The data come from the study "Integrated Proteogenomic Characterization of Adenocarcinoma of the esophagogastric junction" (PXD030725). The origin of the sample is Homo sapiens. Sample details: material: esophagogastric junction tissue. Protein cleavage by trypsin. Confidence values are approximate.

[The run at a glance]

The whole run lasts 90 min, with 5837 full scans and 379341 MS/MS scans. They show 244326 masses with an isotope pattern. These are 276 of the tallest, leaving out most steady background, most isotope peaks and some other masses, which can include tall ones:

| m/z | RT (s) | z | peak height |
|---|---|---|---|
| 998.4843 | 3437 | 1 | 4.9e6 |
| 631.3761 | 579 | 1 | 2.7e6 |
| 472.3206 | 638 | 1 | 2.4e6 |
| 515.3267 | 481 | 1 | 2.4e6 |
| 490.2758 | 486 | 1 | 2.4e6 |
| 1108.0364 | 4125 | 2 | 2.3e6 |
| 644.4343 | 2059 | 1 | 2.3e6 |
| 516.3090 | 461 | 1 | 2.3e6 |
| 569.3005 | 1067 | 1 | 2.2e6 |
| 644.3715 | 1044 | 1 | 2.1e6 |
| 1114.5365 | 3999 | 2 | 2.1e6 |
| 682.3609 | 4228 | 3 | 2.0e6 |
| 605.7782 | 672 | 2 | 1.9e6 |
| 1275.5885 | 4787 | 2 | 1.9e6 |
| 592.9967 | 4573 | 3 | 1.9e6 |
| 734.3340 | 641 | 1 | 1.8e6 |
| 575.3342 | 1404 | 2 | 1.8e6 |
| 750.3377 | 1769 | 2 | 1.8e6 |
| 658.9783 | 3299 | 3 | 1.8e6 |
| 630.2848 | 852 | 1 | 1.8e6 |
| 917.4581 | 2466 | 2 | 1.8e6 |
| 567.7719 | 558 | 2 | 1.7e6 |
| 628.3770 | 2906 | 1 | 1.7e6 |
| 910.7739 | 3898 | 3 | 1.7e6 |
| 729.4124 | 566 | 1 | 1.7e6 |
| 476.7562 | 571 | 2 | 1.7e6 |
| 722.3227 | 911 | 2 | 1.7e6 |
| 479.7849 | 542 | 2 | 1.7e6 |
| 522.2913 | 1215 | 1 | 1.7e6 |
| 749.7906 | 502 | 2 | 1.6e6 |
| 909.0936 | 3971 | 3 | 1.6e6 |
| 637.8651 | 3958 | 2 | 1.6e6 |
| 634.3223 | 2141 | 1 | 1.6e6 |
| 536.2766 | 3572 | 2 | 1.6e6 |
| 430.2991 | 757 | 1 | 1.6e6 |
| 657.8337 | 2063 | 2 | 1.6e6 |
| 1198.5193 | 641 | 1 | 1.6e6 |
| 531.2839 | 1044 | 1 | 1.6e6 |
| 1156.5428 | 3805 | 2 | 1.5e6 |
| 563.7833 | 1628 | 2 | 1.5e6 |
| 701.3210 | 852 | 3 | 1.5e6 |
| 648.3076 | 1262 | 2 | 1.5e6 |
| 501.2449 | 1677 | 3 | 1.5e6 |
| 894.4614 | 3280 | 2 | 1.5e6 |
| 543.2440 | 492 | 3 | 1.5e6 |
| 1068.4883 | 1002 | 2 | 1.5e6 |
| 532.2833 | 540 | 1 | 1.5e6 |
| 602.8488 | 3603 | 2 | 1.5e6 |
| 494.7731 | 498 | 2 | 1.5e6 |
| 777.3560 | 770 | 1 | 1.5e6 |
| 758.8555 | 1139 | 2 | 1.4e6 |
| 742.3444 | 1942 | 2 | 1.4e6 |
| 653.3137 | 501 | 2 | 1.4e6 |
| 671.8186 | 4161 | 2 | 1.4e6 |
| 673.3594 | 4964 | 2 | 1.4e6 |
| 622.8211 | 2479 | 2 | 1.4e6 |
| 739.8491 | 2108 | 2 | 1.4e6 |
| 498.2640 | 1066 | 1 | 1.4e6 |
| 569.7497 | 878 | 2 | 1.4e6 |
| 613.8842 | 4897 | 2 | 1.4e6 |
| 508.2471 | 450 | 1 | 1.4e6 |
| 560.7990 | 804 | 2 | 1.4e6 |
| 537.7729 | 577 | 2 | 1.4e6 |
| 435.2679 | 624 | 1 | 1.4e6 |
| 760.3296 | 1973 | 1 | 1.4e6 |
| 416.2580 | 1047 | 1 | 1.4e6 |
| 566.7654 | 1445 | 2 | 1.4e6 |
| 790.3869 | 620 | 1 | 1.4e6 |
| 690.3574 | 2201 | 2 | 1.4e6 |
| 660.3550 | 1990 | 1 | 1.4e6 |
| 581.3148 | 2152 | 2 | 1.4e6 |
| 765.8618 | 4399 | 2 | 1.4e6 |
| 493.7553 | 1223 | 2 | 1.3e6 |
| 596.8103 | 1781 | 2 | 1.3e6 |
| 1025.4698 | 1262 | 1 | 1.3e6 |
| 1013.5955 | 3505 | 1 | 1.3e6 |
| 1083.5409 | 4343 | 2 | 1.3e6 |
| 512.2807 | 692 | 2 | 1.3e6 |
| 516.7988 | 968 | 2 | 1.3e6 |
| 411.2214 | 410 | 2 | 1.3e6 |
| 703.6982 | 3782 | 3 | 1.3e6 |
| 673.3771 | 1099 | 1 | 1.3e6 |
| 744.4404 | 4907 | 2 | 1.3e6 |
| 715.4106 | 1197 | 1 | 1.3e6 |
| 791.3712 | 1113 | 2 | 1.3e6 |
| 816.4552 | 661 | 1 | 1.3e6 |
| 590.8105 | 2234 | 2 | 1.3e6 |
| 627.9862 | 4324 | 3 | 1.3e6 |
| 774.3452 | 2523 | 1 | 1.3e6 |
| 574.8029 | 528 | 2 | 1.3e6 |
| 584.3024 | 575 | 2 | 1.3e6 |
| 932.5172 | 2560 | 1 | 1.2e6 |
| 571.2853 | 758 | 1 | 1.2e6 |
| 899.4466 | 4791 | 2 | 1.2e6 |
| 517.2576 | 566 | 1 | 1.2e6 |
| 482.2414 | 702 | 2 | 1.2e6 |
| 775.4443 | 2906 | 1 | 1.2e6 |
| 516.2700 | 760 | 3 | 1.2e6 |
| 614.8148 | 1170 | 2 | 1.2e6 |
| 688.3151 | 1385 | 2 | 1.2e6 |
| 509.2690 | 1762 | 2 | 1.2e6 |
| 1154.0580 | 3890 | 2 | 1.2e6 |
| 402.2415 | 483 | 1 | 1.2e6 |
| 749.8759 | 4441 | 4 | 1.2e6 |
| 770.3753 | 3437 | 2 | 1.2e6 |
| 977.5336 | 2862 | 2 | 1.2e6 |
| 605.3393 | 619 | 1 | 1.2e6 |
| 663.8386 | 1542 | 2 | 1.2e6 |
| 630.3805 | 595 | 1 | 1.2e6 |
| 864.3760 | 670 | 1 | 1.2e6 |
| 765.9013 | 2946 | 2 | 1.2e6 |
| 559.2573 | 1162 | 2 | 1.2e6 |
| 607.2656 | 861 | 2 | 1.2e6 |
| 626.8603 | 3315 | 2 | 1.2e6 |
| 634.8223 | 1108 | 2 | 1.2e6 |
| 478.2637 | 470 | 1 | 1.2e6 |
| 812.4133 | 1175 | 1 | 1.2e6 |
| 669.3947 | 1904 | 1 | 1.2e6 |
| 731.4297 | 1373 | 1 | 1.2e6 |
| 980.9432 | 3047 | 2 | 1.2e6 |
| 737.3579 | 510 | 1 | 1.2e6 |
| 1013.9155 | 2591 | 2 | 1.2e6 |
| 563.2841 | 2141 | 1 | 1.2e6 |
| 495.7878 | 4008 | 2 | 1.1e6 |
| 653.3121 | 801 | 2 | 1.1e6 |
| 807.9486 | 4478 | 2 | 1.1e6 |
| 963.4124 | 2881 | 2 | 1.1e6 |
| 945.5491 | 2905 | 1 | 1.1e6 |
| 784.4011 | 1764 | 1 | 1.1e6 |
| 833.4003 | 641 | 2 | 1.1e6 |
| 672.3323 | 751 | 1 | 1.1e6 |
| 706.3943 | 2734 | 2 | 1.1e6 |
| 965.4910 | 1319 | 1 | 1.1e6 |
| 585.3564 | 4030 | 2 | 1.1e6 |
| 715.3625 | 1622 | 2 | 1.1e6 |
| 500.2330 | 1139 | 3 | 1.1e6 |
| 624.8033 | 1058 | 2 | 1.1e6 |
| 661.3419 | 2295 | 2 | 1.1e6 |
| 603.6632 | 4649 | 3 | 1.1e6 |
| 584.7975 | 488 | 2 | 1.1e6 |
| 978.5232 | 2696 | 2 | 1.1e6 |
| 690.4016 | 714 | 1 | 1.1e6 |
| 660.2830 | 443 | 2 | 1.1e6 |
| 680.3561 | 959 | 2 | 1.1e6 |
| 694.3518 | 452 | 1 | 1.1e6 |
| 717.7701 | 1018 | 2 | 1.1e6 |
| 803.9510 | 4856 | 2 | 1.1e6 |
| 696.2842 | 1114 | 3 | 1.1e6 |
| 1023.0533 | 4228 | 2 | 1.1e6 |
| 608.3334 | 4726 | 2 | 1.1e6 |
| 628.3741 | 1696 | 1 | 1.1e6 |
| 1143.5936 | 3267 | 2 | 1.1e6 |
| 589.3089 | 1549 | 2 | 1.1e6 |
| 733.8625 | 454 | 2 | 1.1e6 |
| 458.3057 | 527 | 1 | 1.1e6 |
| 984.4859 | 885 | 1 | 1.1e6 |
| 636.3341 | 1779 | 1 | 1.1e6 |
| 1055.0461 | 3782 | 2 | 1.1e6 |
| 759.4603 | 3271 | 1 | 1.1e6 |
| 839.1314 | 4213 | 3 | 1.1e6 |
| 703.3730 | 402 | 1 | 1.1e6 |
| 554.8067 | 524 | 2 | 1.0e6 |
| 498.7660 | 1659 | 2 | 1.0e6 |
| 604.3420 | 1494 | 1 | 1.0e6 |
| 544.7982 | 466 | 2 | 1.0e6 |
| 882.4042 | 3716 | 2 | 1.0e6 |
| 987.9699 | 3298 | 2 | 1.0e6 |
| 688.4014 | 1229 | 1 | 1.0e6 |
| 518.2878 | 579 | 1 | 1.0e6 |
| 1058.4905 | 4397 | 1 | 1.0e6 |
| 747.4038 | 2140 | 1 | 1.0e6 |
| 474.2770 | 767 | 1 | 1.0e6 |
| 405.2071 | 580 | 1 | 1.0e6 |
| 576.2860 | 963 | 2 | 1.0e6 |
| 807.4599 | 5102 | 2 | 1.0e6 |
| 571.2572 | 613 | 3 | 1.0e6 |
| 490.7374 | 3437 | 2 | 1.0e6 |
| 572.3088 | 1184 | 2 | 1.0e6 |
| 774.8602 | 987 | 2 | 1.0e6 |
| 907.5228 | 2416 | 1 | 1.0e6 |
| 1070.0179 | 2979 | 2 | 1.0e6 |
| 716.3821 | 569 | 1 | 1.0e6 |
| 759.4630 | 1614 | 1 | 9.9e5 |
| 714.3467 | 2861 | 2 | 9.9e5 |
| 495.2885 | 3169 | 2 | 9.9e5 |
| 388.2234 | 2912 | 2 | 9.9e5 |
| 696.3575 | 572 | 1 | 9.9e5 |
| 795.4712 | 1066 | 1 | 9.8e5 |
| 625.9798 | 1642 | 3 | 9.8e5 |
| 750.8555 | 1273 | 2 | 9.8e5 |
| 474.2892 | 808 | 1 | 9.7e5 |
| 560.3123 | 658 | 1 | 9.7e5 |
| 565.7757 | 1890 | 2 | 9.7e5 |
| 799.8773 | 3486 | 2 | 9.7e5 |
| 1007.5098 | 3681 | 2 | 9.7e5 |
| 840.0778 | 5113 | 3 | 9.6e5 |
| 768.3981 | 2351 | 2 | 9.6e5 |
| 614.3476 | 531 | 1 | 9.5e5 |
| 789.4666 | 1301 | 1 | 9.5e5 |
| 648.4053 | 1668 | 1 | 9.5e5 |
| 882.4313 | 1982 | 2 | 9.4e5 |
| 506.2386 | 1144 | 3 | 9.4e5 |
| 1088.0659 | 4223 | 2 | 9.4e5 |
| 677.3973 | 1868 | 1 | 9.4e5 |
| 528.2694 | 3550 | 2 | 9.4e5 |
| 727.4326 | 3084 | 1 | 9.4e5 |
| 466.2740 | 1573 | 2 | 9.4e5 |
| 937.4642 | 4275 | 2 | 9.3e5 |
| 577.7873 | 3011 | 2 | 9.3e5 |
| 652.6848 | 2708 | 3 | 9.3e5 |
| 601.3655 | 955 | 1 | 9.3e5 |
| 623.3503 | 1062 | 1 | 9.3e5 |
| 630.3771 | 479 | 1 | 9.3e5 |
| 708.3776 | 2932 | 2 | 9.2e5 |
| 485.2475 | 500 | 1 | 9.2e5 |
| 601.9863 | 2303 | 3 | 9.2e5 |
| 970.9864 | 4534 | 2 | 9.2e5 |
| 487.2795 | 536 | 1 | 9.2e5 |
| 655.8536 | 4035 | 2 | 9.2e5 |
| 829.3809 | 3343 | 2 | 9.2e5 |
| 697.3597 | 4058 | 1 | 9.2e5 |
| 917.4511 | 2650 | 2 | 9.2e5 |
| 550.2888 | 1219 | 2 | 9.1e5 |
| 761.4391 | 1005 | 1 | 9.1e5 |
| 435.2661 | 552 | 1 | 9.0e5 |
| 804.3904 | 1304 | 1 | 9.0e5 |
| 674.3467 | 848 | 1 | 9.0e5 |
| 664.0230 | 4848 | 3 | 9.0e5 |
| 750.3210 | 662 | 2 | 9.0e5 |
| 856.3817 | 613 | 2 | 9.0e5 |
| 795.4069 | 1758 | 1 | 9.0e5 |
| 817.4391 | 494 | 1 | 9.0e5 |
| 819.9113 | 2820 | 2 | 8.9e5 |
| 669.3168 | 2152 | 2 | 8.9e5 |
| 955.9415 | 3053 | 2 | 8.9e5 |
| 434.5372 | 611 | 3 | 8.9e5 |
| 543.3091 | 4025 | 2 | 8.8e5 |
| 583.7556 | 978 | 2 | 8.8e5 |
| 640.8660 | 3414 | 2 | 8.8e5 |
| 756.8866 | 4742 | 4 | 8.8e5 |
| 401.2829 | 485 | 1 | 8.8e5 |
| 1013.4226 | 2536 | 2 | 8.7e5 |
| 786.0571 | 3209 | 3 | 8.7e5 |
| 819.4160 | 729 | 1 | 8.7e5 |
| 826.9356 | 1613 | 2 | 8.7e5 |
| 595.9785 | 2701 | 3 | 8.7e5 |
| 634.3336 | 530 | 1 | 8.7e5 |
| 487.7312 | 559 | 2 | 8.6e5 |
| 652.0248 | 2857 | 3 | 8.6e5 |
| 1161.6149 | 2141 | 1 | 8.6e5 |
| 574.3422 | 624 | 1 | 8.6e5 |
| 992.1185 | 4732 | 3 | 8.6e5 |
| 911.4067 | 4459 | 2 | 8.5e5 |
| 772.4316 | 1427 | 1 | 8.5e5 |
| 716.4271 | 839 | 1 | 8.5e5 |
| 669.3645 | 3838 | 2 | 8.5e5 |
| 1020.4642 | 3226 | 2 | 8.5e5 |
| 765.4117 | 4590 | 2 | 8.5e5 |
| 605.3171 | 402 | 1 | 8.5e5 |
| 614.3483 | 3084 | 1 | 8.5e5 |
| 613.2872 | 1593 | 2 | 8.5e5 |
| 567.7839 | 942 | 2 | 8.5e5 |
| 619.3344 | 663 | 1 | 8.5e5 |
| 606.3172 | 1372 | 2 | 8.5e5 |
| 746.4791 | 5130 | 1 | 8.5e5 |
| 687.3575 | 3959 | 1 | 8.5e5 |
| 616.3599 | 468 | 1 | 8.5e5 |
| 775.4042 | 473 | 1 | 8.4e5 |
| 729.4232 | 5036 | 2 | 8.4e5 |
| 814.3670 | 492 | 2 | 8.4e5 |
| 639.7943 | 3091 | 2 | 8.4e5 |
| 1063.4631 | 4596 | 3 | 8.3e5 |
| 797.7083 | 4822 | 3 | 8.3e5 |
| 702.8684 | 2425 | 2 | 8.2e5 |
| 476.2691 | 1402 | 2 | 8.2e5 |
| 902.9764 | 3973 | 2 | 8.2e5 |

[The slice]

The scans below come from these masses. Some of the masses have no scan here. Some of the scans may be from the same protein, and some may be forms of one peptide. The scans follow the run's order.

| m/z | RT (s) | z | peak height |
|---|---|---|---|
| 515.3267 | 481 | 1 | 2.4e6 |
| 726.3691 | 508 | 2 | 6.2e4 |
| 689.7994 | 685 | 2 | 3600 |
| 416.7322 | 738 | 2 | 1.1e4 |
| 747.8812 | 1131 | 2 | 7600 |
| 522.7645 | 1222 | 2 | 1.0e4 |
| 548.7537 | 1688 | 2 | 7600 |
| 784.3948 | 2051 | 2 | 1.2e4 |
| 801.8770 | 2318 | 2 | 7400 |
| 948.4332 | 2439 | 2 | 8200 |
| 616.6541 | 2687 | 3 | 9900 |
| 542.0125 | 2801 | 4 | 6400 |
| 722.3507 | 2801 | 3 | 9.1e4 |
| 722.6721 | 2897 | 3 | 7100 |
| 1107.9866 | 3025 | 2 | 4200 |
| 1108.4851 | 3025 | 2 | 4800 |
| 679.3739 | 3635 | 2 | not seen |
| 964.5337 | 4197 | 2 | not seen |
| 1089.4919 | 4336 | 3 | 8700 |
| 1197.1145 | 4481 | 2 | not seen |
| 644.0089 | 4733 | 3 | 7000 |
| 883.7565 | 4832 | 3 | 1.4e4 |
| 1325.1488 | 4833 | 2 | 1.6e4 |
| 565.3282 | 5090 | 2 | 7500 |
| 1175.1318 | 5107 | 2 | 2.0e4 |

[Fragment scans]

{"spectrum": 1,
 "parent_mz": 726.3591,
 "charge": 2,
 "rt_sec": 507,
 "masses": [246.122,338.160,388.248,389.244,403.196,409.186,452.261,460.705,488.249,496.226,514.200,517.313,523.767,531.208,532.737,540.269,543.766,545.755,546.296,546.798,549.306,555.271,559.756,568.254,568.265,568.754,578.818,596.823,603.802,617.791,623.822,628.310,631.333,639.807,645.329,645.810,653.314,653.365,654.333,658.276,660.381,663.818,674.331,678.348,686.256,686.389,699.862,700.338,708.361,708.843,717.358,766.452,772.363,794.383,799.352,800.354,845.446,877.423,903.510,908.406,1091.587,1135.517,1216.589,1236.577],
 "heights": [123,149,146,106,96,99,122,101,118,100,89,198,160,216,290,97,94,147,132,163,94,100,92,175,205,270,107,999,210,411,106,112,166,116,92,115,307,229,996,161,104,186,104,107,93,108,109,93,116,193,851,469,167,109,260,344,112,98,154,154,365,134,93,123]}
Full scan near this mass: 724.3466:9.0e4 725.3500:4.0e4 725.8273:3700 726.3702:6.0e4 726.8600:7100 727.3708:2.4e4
Assigned peaks: 388.248 is y4 | 653.365 is y6 | 766.452 is y7 | 903.510 is y8 | 452.261 is y8++ | 1091.587 is y10 | 546.296 is y10++ | 596.823 is y11++ | 654.333 is y12++ | 799.352 is b8 | 532.737 is b10++ | 1135.517 is b11 | 568.254 is b11++ | 617.791 is b12++ | 653.314 is b13++ | 645.329 is y12-H2O++ | 531.208 is b6-H2O | 717.358 is precursor-H2O++ | 546.798 is y10++ isotope
Leading candidate: GSN(+0.98)TTSHLHQAVAK 99%

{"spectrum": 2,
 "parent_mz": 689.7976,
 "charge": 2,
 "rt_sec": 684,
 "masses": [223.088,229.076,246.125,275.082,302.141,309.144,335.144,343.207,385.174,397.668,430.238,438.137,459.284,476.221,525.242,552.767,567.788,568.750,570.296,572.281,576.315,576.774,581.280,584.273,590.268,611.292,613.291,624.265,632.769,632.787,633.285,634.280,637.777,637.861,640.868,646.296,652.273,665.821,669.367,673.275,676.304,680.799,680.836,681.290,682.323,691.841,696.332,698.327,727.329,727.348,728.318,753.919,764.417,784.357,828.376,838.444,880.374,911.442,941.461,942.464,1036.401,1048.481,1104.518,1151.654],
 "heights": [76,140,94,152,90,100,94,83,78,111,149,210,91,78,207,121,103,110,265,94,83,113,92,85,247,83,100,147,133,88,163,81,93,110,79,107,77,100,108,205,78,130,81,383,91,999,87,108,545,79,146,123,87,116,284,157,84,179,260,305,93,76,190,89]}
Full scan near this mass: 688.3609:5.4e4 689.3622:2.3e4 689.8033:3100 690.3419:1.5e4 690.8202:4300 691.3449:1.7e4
Assigned peaks: 343.207 is y3 | 430.238 is y4 | 590.268 is y5 | 727.329 is y6 | 828.376 is y7 | 941.461 is y8 | 1104.518 is y9 | 552.767 is y9++ | 632.787 is y10++ | 275.082 is b2 | 438.137 is b3 | 652.273 is b5 | 1036.401 is b8 | 624.265 is y10-NH3++ | 680.799 is precursor-H2O++ | 681.290 is precursor-NH3++ | 942.464 is y8 isotope
Leading candidate: NC(+57.02)YLTHC(+57.02)SPAR 99%

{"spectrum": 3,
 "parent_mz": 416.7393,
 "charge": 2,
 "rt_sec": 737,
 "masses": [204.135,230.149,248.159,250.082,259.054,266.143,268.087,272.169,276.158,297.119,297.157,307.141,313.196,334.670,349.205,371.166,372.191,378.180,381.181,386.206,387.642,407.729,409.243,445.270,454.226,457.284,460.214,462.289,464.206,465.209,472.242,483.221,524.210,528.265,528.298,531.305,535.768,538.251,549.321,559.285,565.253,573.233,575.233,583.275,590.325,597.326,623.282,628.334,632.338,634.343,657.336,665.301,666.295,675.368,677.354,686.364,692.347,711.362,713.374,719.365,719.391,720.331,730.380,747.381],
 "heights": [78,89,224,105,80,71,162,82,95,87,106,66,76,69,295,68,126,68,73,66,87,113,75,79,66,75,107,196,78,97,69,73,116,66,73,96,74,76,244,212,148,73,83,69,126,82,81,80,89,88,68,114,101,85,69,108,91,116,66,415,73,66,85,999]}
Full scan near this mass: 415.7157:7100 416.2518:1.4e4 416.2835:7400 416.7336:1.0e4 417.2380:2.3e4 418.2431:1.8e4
Assigned peaks: 248.159 is y2 | 349.205 is y3 | 462.289 is y4 | 549.321 is y5 | 719.391 is y7 | 686.364 is b7 | 230.149 is y2-H2O | 531.305 is y5-H2O
Leading candidate: LT(-18.01)SSLTTK 45% or LTS(-18.01)SLTTK 40%
The site of the modification is ambiguous.

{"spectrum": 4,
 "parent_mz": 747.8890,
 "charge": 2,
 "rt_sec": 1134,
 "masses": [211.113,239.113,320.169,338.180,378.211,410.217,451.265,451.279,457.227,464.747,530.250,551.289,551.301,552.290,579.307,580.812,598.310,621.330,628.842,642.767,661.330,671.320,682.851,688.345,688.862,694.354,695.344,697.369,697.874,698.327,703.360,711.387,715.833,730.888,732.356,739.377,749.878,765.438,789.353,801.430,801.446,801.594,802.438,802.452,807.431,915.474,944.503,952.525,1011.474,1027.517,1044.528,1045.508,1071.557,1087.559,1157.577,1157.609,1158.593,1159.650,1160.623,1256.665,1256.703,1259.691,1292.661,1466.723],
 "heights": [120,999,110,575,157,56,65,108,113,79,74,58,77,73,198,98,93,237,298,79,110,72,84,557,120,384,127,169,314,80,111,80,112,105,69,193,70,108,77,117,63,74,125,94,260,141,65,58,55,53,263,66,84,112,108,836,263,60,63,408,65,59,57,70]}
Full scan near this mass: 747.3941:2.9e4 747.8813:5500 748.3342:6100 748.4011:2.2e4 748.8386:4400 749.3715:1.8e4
Assigned peaks: 551.289 is y5 | 688.345 is y6 | 801.430 is y7 | 915.474 is y8 | 1044.528 is y9 | 1256.665 is y11 | 628.842 is y11++ | 697.369 is y12++ | 239.113 is b2 | 338.180 is b3 | 451.265 is b4 | 694.354 is b6 | 807.431 is b7 | 944.503 is b8 | 1157.609 is b11 | 579.307 is b11++ | 671.320 is y6-NH3 | 688.862 is y12-NH3++ | 320.169 is b3-H2O | 739.377 is precursor-NH3++
Leading candidate: THVIENLHAAAYR 99%

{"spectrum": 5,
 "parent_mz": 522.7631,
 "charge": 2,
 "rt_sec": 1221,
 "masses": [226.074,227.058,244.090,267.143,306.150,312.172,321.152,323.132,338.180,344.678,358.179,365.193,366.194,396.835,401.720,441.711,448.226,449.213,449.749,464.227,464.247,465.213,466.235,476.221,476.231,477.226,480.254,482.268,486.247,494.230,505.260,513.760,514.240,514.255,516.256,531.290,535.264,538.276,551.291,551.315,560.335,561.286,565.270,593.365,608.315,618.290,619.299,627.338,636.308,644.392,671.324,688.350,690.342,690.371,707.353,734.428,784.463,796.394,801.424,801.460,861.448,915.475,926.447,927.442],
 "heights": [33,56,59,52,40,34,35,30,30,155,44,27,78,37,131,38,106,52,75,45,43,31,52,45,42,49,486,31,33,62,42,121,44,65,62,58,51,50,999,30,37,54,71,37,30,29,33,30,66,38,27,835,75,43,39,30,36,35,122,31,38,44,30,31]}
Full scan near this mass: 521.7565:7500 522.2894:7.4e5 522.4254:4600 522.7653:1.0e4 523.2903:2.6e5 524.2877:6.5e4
Compared with scan 4, the neutral mass is about 450.25 Da lighter. Shared peaks include that scan's y5, y6 and y8.
Assigned peaks: 338.180 is y2 | 480.254 is y4 | 551.291 is y5 | 688.350 is y6 | 344.678 is y6++ | 915.475 is y8 | 244.090 is b2 | 494.230 is b4 | 565.270 is b5 | 636.308 is b6 | 321.152 is y2-NH3 | 671.324 is y6-NH3 | 476.221 is b4-H2O | 618.290 is b6-H2O | 466.235 is a4 | 608.315 is a6 | 513.760 is precursor-H2O++ | 365.193 is int NLH
Leading candidate: ENLHAAAYR 99%

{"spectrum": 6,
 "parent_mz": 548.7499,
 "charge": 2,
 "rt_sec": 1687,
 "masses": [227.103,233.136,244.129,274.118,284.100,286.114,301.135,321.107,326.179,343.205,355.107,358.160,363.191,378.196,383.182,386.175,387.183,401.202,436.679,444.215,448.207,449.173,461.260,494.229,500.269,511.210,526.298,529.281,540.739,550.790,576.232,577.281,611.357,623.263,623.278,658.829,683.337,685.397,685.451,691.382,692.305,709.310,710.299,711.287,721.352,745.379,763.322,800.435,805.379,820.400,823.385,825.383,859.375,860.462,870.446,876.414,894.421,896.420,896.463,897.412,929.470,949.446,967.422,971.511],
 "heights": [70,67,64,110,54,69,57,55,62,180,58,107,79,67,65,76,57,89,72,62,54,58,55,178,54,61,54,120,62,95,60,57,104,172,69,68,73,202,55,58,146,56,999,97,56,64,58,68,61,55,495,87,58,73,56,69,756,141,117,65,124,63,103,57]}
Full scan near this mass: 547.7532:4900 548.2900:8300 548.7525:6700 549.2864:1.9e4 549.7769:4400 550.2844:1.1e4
Assigned peaks: 363.191 is y3 | 494.229 is y4 | 623.263 is y5 | 710.299 is y6 | 823.385 is y7 | 894.421 is y8 | 274.118 is b3 | 244.129 is y2-H2O | 692.305 is y6-H2O | 805.379 is y7-H2O | 876.414 is y8-H2O | 401.202 is int AISE
Leading candidate: AMAISEMTDK 99%

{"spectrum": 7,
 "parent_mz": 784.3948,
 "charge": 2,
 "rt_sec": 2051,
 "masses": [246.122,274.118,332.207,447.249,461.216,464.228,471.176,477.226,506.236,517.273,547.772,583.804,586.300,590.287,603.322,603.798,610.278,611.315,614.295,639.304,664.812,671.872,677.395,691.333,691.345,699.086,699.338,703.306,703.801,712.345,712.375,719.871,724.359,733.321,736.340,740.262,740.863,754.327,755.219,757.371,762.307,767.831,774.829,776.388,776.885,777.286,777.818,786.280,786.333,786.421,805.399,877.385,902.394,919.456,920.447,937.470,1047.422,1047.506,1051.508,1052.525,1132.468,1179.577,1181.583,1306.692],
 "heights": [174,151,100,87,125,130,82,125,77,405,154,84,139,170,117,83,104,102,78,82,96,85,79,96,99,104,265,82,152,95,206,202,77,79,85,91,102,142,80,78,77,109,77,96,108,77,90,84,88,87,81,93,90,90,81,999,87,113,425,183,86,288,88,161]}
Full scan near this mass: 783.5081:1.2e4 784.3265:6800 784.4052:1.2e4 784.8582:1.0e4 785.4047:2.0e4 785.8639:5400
Assigned peaks: 611.315 is y5 | 712.375 is y6 | 937.470 is y8 | 1051.508 is y9 | 1179.577 is y10 | 590.287 is y10++ | 699.338 is y12++ | 517.273 is b5 | 547.772 is b10++ | 1306.692 is b12 | 919.456 is y8-H2O | 920.447 is y8-NH3 | 614.295 is b6-NH3 | 461.216 is int AFQN
Leading candidate: AVAFQNPQTHVIEN 99%

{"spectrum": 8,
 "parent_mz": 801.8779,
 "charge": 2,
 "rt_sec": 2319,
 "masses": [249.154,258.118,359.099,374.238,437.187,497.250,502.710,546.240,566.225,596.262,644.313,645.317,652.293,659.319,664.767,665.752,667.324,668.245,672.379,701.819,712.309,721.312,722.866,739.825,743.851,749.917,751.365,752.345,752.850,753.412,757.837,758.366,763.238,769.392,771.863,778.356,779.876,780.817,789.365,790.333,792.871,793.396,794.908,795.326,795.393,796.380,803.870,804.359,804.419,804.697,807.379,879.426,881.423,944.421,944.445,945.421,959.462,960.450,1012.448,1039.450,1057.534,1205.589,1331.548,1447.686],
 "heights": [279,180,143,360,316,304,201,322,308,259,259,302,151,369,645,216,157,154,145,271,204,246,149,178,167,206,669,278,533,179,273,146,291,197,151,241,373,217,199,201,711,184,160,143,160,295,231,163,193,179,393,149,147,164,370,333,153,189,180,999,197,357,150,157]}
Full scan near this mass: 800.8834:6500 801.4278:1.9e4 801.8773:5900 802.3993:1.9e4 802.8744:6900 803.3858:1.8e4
Assigned peaks: 497.250 is y4 | 644.313 is y5 | 807.379 is y6 | 944.445 is y7 | 1057.534 is y8 | 701.819 is y11++ | 752.345 is y12++ | 546.240 is b5 | 659.319 is b6 | 796.380 is b7 | 959.462 is b8 | 1205.589 is b10 | 667.324 is b11++ | 1447.686 is b12 | 792.871 is precursor-H2O++
Leading candidate: VTSEELHYFVQNH 99%

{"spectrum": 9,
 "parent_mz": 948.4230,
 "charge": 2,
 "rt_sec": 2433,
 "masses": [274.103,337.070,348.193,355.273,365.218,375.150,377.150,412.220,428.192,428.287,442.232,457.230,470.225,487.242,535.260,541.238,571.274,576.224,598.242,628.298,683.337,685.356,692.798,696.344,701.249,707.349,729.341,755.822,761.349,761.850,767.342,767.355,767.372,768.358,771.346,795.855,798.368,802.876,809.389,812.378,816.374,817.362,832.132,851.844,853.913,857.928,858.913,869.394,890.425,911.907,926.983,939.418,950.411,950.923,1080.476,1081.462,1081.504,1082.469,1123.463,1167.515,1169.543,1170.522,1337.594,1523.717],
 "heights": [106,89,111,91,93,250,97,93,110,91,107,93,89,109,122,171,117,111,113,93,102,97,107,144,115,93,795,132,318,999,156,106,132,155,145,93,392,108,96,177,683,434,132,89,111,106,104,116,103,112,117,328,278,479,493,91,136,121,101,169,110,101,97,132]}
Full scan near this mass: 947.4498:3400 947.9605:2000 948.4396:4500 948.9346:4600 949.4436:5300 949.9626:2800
Assigned peaks: 535.260 is y5 | 767.355 is y7 | 1080.476 is y10 | 1167.515 is y11 | 761.349 is y15++ | 869.394 is y17++ | 274.103 is b3 | 375.150 is b4 | 729.341 is b8 | 816.374 is b9 | 802.876 is y16-H2O++ | 598.242 is b7-H2O | 798.368 is b9-H2O | 939.418 is precursor-H2O++ | 442.232 is int PSGLS
Leading candidate: ASDTPSGLSPTDTMGTAMR 90%

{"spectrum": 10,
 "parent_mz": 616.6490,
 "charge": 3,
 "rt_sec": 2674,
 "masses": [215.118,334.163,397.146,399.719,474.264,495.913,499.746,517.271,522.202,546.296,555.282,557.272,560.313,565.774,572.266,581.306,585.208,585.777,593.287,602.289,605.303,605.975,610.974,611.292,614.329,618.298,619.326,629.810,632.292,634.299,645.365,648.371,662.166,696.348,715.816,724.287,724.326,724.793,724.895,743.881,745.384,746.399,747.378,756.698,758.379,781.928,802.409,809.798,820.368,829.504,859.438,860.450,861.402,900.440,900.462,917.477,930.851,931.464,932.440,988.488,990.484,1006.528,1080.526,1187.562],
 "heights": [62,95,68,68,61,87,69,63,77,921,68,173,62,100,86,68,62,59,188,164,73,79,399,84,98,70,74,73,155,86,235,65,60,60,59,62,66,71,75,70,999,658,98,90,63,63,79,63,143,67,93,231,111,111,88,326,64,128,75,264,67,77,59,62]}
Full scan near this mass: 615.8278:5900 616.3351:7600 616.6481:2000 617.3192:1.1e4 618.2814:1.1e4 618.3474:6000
Assigned peaks: 546.296 is y5 | 645.365 is y6 | 860.450 is y8 | 917.477 is y9 | 517.271 is b4 | 632.292 is b5 | 745.384 is b6 | 931.464 is b7 | 988.488 is b8 | 602.289 is b10++ | 758.379 is b13++ | 900.462 is y9-NH3 | 593.287 is b10-H2O++ | 610.974 is precursor-NH3+++
Leading candidate: KPQYDIWGNTVNVASR 99%

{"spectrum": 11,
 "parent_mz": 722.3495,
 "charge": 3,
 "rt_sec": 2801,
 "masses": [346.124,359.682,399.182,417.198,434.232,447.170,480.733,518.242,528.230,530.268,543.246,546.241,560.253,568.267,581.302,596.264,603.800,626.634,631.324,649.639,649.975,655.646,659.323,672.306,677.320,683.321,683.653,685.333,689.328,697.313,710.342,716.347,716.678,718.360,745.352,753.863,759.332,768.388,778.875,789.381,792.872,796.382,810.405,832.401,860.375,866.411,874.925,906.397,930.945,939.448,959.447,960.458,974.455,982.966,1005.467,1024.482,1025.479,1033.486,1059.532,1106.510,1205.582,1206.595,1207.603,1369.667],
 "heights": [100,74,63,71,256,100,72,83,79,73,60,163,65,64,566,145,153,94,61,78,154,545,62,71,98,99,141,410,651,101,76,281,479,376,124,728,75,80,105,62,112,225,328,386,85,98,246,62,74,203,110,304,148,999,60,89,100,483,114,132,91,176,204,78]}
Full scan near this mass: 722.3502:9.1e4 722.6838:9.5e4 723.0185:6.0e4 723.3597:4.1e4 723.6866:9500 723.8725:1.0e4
Relative to scan 8, this peptide measures about 562.29 Da heavier. The peaks in common include that scan's b5, b6, b7, b8 and b10. Shifted by that mass, divided by the ion's charge: scan 8's y4 to 1059.532 (y9 here), y5 to 1206.595 (y10 here), y6 to 1369.667 (y11 here), y11++ to 982.966 (y16++ here), y12++ to 1033.486 (y17++ here).
Assigned peaks: 434.232 is y4 | 581.302 is y5 | 718.360 is y6 | 359.682 is y6++ | 832.401 is y7 | 960.458 is y8 | 480.733 is y8++ | 1059.532 is y9 | 530.268 is y9++ | 1206.595 is y10 | 603.800 is y10++ | 1369.667 is y11 | 685.333 is y11++ | 753.863 is y12++ | 810.405 is y13++ | 874.925 is y14++ | 939.448 is y15++ | 626.634 is y15+++ | 982.966 is y16++ | 655.646 is y16+++ | 1033.486 is y17++ | 689.328 is y17+++ | 417.198 is b4 | 546.241 is b5 | 659.323 is b6 | 796.382 is b7 | 959.447 is b8 | 1106.510 is b9 | 1205.582 is b10 | 792.872 is b13++ | 866.411 is b14++ | 745.352 is y12-NH3++ | 930.945 is y15-NH3++ | 974.455 is y16-NH3++ | 1024.482 is y17-H2O++ | 399.182 is b4-H2O | 528.230 is b5-H2O | 518.242 is a5 | 631.324 is a6 | 768.388 is a7 | 716.347 is precursor-H2O+++ | 716.678 is precursor-NH3+++ | 346.124 is int SEE | 447.170 is int TSEE | 1207.603 is y10 isotope
Leading candidate: VTSEELHYFVQNHFTSAR 99%

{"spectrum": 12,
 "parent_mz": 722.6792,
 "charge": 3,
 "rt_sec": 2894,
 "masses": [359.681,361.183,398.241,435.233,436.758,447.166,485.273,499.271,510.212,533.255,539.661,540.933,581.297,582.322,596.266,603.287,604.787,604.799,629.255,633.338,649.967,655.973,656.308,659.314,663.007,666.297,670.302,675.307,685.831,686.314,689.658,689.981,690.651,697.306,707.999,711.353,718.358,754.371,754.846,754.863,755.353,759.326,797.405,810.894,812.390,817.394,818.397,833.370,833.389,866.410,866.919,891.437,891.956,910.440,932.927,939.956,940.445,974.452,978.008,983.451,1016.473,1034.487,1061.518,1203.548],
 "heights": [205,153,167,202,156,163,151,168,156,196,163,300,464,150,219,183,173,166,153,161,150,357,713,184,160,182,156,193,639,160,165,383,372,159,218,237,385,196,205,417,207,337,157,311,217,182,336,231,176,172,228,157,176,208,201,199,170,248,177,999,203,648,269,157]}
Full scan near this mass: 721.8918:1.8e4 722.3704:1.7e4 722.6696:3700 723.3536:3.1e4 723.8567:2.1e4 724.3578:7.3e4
Against scan 11, the neutral mass is about 0.99 Da heavier. The peaks in common include scan 11's b6, y5, y6 and y6++. Shifted by that mass, divided by the ion's charge: that scan's b14++ to 866.919, y7 to 833.389, y11++ to 685.831, y12++ to 754.371, y13++ to 810.894.
Assigned peaks: 581.297 is y5 | 718.358 is y6 | 359.681 is y6++ | 833.389 is y7 | 685.831 is y11++ | 754.371 is y12++ | 810.894 is y13++ | 939.956 is y15++ | 983.451 is y16++ | 655.973 is y16+++ | 659.314 is b6 | 603.287 is b10++ | 866.919 is b14++ | 866.410 is y14-H2O++ | 974.452 is y16-H2O++ | 447.166 is int TSEE | 656.308 is y16+++ isotope
Leading candidate: VTSEELHYFVQN(+0.98)HFTSAR 95%

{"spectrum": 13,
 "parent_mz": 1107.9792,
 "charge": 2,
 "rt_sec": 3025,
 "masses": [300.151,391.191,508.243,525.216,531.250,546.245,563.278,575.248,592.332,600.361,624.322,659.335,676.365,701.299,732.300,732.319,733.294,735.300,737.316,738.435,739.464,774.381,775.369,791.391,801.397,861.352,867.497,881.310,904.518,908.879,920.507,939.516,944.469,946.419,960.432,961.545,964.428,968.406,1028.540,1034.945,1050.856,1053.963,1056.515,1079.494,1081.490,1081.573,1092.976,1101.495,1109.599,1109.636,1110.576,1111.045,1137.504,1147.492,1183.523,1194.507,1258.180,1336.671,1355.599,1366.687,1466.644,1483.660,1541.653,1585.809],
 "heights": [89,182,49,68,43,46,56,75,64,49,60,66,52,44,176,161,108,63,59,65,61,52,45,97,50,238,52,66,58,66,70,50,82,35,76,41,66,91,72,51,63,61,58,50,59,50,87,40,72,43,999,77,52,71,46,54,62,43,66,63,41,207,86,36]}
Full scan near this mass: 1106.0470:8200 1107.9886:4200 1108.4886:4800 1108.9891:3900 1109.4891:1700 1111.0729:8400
Assigned peaks: 732.319 is y7 | 861.352 is y8 | 960.432 is y9 | 563.278 is b5 | 676.365 is b6 | 791.391 is b7 | 1483.660 is b13 | 659.335 is b6-NH3 | 774.381 is b7-NH3 | 946.419 is b9-NH3 | 1466.644 is b13-NH3
Leading candidate: ATLNYLN(+0.98)GDYEVEPGC(+57.02)GGER 85%

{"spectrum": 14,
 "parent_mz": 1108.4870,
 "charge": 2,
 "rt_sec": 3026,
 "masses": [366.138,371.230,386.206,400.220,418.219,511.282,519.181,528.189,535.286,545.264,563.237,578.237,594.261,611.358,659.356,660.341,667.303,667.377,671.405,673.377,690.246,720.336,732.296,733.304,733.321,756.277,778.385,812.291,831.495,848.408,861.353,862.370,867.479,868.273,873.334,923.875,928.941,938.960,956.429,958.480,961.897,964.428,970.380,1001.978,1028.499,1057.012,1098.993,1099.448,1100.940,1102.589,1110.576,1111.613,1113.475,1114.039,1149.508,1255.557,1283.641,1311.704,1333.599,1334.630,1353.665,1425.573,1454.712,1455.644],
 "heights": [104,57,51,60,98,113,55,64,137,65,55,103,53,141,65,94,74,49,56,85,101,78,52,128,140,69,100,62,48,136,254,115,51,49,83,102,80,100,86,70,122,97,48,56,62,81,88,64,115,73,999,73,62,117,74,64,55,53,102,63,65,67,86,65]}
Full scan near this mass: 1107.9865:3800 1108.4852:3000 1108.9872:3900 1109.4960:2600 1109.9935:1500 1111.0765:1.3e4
Assigned peaks: 578.237 is y5 | 732.296 is y7 | 861.353 is y8 | 400.220 is b4 | 848.408 is b8 | 1255.557 is b11 | 545.264 is b5-H2O | 1098.993 is precursor-H2O++ | 733.304 is y7 isotope
Leading candidate: ATLNYLN(+0.98)GDYEVEPGC(+57.02)GGER picked at isotope +1 60% or ATLNYLNGDYEVEPGC(+57.02)GGER picked at isotope +2 10%
The extra dalton could be deamidation or an isotope peak.

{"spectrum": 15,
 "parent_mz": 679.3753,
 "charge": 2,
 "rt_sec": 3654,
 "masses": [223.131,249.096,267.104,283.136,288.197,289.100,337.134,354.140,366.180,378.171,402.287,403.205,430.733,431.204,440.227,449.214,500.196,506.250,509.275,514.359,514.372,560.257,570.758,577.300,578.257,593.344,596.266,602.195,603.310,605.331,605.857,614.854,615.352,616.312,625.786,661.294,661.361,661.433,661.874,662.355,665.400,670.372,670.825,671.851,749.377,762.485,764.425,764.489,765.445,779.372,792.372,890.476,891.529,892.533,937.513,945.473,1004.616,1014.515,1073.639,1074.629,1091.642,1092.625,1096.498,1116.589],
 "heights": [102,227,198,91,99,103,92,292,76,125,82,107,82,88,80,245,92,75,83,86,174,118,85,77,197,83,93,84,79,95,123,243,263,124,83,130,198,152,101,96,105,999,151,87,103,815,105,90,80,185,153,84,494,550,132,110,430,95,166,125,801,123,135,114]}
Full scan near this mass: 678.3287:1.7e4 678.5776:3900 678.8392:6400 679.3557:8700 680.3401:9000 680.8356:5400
Assigned peaks: 514.372 is y4 | 661.433 is y5 | 762.485 is y6 | 891.529 is y7 | 1004.616 is y8 | 1091.642 is y9 | 614.854 is y10++ | 354.140 is b3 | 596.266 is b5 | 1073.639 is y9-H2O | 249.096 is b2-H2O | 449.214 is b4-H2O | 578.257 is b5-H2O | 670.372 is precursor-H2O++ | 615.352 is y10++ isotope | 892.533 is y7 isotope
Leading candidate: EHSIETFLILR 99%

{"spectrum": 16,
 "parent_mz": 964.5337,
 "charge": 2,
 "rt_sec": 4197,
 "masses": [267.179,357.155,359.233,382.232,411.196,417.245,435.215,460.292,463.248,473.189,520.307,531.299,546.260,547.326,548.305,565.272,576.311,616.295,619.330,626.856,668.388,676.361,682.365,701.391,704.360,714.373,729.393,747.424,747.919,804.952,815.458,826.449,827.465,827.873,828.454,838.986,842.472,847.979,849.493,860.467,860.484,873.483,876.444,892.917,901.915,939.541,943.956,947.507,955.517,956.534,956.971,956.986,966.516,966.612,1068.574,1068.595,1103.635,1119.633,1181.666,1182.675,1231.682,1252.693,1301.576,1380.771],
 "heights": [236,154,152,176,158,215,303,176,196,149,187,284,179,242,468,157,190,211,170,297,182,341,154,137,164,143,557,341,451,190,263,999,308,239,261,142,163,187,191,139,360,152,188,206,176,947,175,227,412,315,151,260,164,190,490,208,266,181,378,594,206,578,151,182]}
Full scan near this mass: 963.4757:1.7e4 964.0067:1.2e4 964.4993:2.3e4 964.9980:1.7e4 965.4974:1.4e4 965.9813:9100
Assigned peaks: 359.233 is y3 | 460.292 is y4 | 826.449 is y7 | 939.541 is y8 | 1068.574 is y9 | 1181.666 is y10 | 1252.693 is y11 | 626.856 is y11++ | 1380.771 is y12 | 747.424 is y13++ | 548.305 is b5 | 676.361 is b6 | 860.484 is b8 | 682.365 is y12-NH3++ | 838.986 is y15-NH3++ | 729.393 is b7-H2O | 842.472 is b8-H2O | 520.307 is a5 | 955.517 is precursor-H2O++ | 411.196 is int HTTA
Leading candidate: FSSLLQALEIQHTTALR 99%

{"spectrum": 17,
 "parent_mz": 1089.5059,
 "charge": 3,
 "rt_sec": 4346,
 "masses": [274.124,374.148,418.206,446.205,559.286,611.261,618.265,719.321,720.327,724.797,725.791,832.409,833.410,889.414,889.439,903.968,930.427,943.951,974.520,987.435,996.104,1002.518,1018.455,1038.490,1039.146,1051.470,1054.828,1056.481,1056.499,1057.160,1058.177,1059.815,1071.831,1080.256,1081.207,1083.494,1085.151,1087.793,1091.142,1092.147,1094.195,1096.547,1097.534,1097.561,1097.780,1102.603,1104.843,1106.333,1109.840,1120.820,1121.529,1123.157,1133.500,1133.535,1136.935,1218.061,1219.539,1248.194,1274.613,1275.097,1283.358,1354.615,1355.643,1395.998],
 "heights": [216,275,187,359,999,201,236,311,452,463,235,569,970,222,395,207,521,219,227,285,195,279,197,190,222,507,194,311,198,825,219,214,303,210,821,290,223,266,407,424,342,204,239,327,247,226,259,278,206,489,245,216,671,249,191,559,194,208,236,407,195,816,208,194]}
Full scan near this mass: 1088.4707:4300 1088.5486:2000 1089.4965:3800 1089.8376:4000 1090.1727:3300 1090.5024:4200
Assigned peaks: 724.797 is y12++ | 987.435 is y17++ | 1051.470 is y18++ | 1218.061 is y21++ | 1274.613 is y22++ | 1354.615 is y23++ | 446.205 is b4 | 559.286 is b5 | 719.321 is b6 | 832.409 is b7 | 889.439 is b8 | 1002.518 is b9 | 974.520 is a9 | 1083.494 is precursor-H2O+++
Leading candidate: LTC(+57.02)AIC(+57.02)LGLYQDPVTLPC(+57.02)GHNFC(+57.02)GAC(+57.02)IR 90%

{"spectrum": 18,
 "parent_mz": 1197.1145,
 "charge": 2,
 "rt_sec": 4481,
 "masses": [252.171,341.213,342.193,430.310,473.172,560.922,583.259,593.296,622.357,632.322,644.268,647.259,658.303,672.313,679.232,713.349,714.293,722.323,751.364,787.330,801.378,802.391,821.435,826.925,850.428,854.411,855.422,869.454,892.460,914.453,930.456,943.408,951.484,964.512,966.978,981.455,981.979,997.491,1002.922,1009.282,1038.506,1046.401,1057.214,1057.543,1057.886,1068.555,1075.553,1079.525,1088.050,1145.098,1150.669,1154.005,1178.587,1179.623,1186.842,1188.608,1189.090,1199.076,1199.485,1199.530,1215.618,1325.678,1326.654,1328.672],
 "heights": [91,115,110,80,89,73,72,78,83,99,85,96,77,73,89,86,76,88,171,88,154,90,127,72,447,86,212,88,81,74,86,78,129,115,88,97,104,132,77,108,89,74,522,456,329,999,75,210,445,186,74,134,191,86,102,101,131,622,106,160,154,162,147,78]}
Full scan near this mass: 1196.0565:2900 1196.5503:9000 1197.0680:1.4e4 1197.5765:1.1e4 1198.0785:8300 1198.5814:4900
Assigned peaks: 1068.555 is y10 | 1215.618 is y11 | 854.411 is b7 | 951.484 is b8 | 1079.525 is b10 | 1178.587 is b11 | 1325.678 is b12 | 1038.506 is b19++ | 1088.050 is b20++ | 1188.608 is precursor-NH3++
Leading candidate: TLTLC(+57.02)HQPGAVFPLGPQEEVLS 90%

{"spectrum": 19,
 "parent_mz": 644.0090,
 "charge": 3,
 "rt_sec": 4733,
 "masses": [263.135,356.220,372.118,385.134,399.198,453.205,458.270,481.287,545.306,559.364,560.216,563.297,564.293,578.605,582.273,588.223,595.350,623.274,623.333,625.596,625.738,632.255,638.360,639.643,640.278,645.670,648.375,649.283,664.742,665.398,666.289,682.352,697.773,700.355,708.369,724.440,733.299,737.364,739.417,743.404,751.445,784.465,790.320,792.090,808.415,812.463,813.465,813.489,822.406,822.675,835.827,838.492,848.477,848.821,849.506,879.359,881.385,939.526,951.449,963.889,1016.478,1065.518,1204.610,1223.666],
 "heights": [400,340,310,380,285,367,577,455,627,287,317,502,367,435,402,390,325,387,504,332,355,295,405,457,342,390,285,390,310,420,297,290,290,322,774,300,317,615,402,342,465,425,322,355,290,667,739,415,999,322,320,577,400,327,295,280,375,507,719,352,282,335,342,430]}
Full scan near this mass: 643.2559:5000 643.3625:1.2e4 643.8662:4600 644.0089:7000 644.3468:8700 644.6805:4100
Assigned peaks: 458.270 is y4 | 545.306 is y5 | 708.369 is y6 | 822.406 is y7 | 951.449 is y8 | 595.350 is b6 | 1204.610 is y11-H2O | 848.477 is b9-H2O
Leading candidate: LPN(+0.98)GLVIASLENYSPVSR 80%

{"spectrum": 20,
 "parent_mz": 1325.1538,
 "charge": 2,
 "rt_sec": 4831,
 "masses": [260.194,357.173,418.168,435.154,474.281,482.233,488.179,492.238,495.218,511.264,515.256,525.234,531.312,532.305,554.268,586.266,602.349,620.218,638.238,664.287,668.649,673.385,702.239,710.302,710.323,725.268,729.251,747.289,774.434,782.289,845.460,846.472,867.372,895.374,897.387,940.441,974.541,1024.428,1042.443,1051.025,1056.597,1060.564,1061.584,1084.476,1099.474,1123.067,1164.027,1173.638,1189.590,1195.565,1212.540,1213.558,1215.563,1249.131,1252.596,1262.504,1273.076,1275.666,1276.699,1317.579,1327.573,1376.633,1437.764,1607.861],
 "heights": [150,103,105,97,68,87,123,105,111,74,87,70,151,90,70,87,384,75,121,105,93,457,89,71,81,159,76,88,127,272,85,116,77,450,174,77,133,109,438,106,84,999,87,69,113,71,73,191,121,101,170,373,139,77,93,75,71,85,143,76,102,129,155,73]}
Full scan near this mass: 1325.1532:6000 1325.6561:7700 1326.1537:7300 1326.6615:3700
Assigned peaks: 260.194 is y2 | 531.312 is y5 | 602.349 is y6 | 673.385 is y7 | 774.434 is y8 | 845.460 is y9 | 1060.564 is y11 | 1173.638 is y12 | 1437.764 is y14 | 1607.861 is y16 | 638.238 is b6 | 725.268 is b7 | 782.289 is b8 | 895.374 is b9 | 1042.443 is b10 | 1099.474 is b11 | 1212.540 is b12 | 418.168 is b4-H2O | 1024.428 is b10-H2O
Leading candidate: NASYSDSGLFGIYTISQATAAGDVIK 99%

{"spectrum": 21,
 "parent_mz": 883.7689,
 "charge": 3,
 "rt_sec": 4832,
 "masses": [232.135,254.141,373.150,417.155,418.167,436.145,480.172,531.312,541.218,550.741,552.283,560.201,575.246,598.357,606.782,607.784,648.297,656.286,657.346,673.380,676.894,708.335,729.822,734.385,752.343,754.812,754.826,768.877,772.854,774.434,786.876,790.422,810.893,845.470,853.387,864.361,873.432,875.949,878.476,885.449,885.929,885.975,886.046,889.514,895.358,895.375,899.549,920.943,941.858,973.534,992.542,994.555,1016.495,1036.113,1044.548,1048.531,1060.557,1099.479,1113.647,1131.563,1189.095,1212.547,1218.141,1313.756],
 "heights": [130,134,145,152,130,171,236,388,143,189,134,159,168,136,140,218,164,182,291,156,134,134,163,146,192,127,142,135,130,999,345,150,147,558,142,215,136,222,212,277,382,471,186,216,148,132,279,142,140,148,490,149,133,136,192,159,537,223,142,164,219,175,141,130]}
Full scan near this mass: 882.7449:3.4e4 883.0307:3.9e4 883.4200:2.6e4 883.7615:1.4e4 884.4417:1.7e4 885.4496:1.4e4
The same neutral mass as scan 20, at another charge and at about the same time. The peaks in common include that scan's b9, b12, y5, y7, y8, y9 and y11.
Assigned peaks: 531.312 is y5 | 673.380 is y7 | 774.434 is y8 | 845.470 is y9 | 973.534 is y10 | 1060.557 is y11 | 1189.095 is y23++ | 895.375 is b9 | 1212.547 is b12 | 418.167 is b4-H2O
Leading candidate: NASYSDSGLFGIYTISQATAAGDVIK 90%

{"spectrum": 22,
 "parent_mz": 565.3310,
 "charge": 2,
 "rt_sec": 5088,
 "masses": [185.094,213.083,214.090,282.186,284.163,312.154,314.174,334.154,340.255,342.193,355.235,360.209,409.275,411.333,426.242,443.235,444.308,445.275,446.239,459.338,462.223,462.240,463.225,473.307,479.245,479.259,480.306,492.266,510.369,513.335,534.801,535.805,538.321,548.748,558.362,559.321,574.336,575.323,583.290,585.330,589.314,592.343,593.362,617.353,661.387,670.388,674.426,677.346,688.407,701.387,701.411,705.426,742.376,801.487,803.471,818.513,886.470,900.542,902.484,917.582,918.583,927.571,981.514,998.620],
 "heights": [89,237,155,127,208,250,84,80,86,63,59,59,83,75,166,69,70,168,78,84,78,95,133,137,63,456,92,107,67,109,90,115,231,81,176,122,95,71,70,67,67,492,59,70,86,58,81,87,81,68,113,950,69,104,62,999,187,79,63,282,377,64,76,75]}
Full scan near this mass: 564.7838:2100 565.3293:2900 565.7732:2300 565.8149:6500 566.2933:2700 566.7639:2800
Assigned peaks: 479.259 is y4 | 592.343 is y5 | 705.426 is y6 | 818.513 is y7 | 917.582 is y8 | 213.083 is b2 | 312.154 is b3 | 538.321 is b5 | 688.407 is y6-NH3 | 801.487 is y7-NH3 | 185.094 is a2 | 284.163 is a3 | 446.239 is int LFAN
Leading candidate: (+26.02)-DAVLLLFANK 85%

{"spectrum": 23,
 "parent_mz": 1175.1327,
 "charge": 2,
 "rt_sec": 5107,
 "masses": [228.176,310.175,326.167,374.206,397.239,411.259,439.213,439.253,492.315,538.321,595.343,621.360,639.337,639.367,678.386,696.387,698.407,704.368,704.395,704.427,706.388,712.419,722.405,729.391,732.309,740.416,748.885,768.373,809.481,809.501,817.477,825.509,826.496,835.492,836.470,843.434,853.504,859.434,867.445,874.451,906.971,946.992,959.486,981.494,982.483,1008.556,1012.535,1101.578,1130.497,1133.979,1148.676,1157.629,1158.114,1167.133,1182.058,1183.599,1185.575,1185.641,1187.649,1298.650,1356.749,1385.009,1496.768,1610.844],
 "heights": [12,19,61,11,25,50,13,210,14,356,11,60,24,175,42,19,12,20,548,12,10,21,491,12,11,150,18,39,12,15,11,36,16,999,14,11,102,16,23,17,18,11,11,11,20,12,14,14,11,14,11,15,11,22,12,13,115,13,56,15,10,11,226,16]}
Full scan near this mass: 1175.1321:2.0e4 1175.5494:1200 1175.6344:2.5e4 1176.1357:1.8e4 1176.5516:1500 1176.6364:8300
Assigned peaks: 310.175 is y2 | 439.213 is y3 | 639.337 is y5 | 768.373 is y6 | 867.445 is y7 | 981.494 is y8 | 1185.575 is y10 | 1298.650 is y11 | 1496.768 is y13 | 748.885 is y13++ | 1012.535 is y18++ | 326.167 is b3 | 439.253 is b4 | 538.321 is b5 | 639.367 is b6 | 740.416 is b7 | 853.504 is b8 | 946.992 is y17-H2O++ | 621.360 is b6-H2O | 722.405 is b7-H2O | 835.492 is b8-H2O | 411.259 is a4 | 712.419 is a7 | 825.509 is a8
Leading candidate: (+26.02)-LGEIVTTIPTIGFNVETVEYK 90%

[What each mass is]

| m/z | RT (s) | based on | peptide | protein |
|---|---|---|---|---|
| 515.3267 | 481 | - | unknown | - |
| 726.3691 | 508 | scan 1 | GSN(+0.98)TTSHLHQAVAK | UQCRC2 |
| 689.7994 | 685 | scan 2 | NC(+57.02)YLTHC(+57.02)SPAR | RPAP1 |
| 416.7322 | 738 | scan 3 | LT(-18.01)SSLTTK (site uncertain) | UQCRC2 (or a close relative) |
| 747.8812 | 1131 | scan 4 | THVIENLHAAAYR | UQCRC2 |
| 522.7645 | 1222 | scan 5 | ENLHAAAYR | UQCRC2 |
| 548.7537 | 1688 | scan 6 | AMAISEMTDK | ARF4 |
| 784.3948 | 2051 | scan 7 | AVAFQNPQTHVIEN | UQCRC2 |
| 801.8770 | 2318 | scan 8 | VTSEELHYFVQNH | UQCRC2 |
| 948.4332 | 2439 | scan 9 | ASDTPSGLSPTDTMGTAMR | RPAP1 |
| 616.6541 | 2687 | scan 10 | KPQYDIWGNTVNVASR | ADCY5 (or a close relative) |
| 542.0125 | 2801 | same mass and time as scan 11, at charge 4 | VTSEELHYFVQNHFTSAR | UQCRC2 |
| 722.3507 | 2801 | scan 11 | VTSEELHYFVQNHFTSAR | UQCRC2 |
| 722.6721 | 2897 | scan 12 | VTSEELHYFVQN(+0.98)HFTSAR | UQCRC2 |
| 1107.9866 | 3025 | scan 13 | ATLNYLN(+0.98)GDYEVEPGC(+57.02)GGER | ADCY5 |
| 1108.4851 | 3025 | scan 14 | ATLNYLN(+0.98)GDYEVEPGC(+57.02)GGER picked at isotope +1 (uncertain) | ADCY5, if the peptide is right |
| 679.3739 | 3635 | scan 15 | EHSIETFLILR | ADCY5 |
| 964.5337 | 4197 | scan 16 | FSSLLQALEIQHTTALR | TRIM65 |
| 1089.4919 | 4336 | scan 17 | LTC(+57.02)AIC(+57.02)LGLYQDPVTLPC(+57.02)GHNFC(+57.02)GAC(+57.02)IR | TRIM65 |
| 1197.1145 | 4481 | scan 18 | TLTLC(+57.02)HQPGAVFPLGPQEEVLS | TRIM65 |
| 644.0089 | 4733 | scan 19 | LPN(+0.98)GLVIASLENYSPVSR (uncertain) | UQCRC2, if the peptide is right |
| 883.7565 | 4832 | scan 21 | NASYSDSGLFGIYTISQATAAGDVIK | UQCRC2 |
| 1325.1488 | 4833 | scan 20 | NASYSDSGLFGIYTISQATAAGDVIK | UQCRC2 |
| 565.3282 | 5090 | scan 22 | (+26.02)-DAVLLLFANK | ARF4 |
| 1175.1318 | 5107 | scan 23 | (+26.02)-LGEIVTTIPTIGFNVETVEYK | ARF4 (or a close relative) |

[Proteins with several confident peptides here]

- Scans 1, 3, 4, 5, 7, 8, 11, 12, 20 and 21: 8 peptides of Cytochrome b-c1 complex subunit 2, mitochondrial (UQCRC2, P22695). These scans cover residues 85-92, 163-183, 200-217, 302-315 and 327-352 of its 453 residues. 1 of the peptides could also come from a close relative. Scan 19 may belong here too.
- Scans 2 and 9: 2 peptides of RNA polymerase II-associated protein 1 (RPAP1, Q9BWH6). These scans cover residues 1057-1067 and 1113-1131 of its 1393 residues.
- Scans 6, 22 and 23: 3 peptides of ADP-ribosylation factor 4 (ARF4, P18085). These scans cover residues 39-59, 118-127 and 133-142 of its 180 residues. 1 of the peptides could also come from a close relative.
- Scans 10, 13 and 15: 3 peptides of Adenylate cyclase type 5 (ADCY5, O95622). These scans cover residues 609-628, 634-644 and 1193-1208 of its 1261 residues. 1 of the peptides could also come from a close relative. Scan 14 may belong here too.
- Scans 16, 17 and 18: 3 peptides of E3 ubiquitin-protein ligase TRIM65 (TRIM65, Q6PJ69). These scans cover residues 10-37, 184-200 and 496-517 of its 517 residues.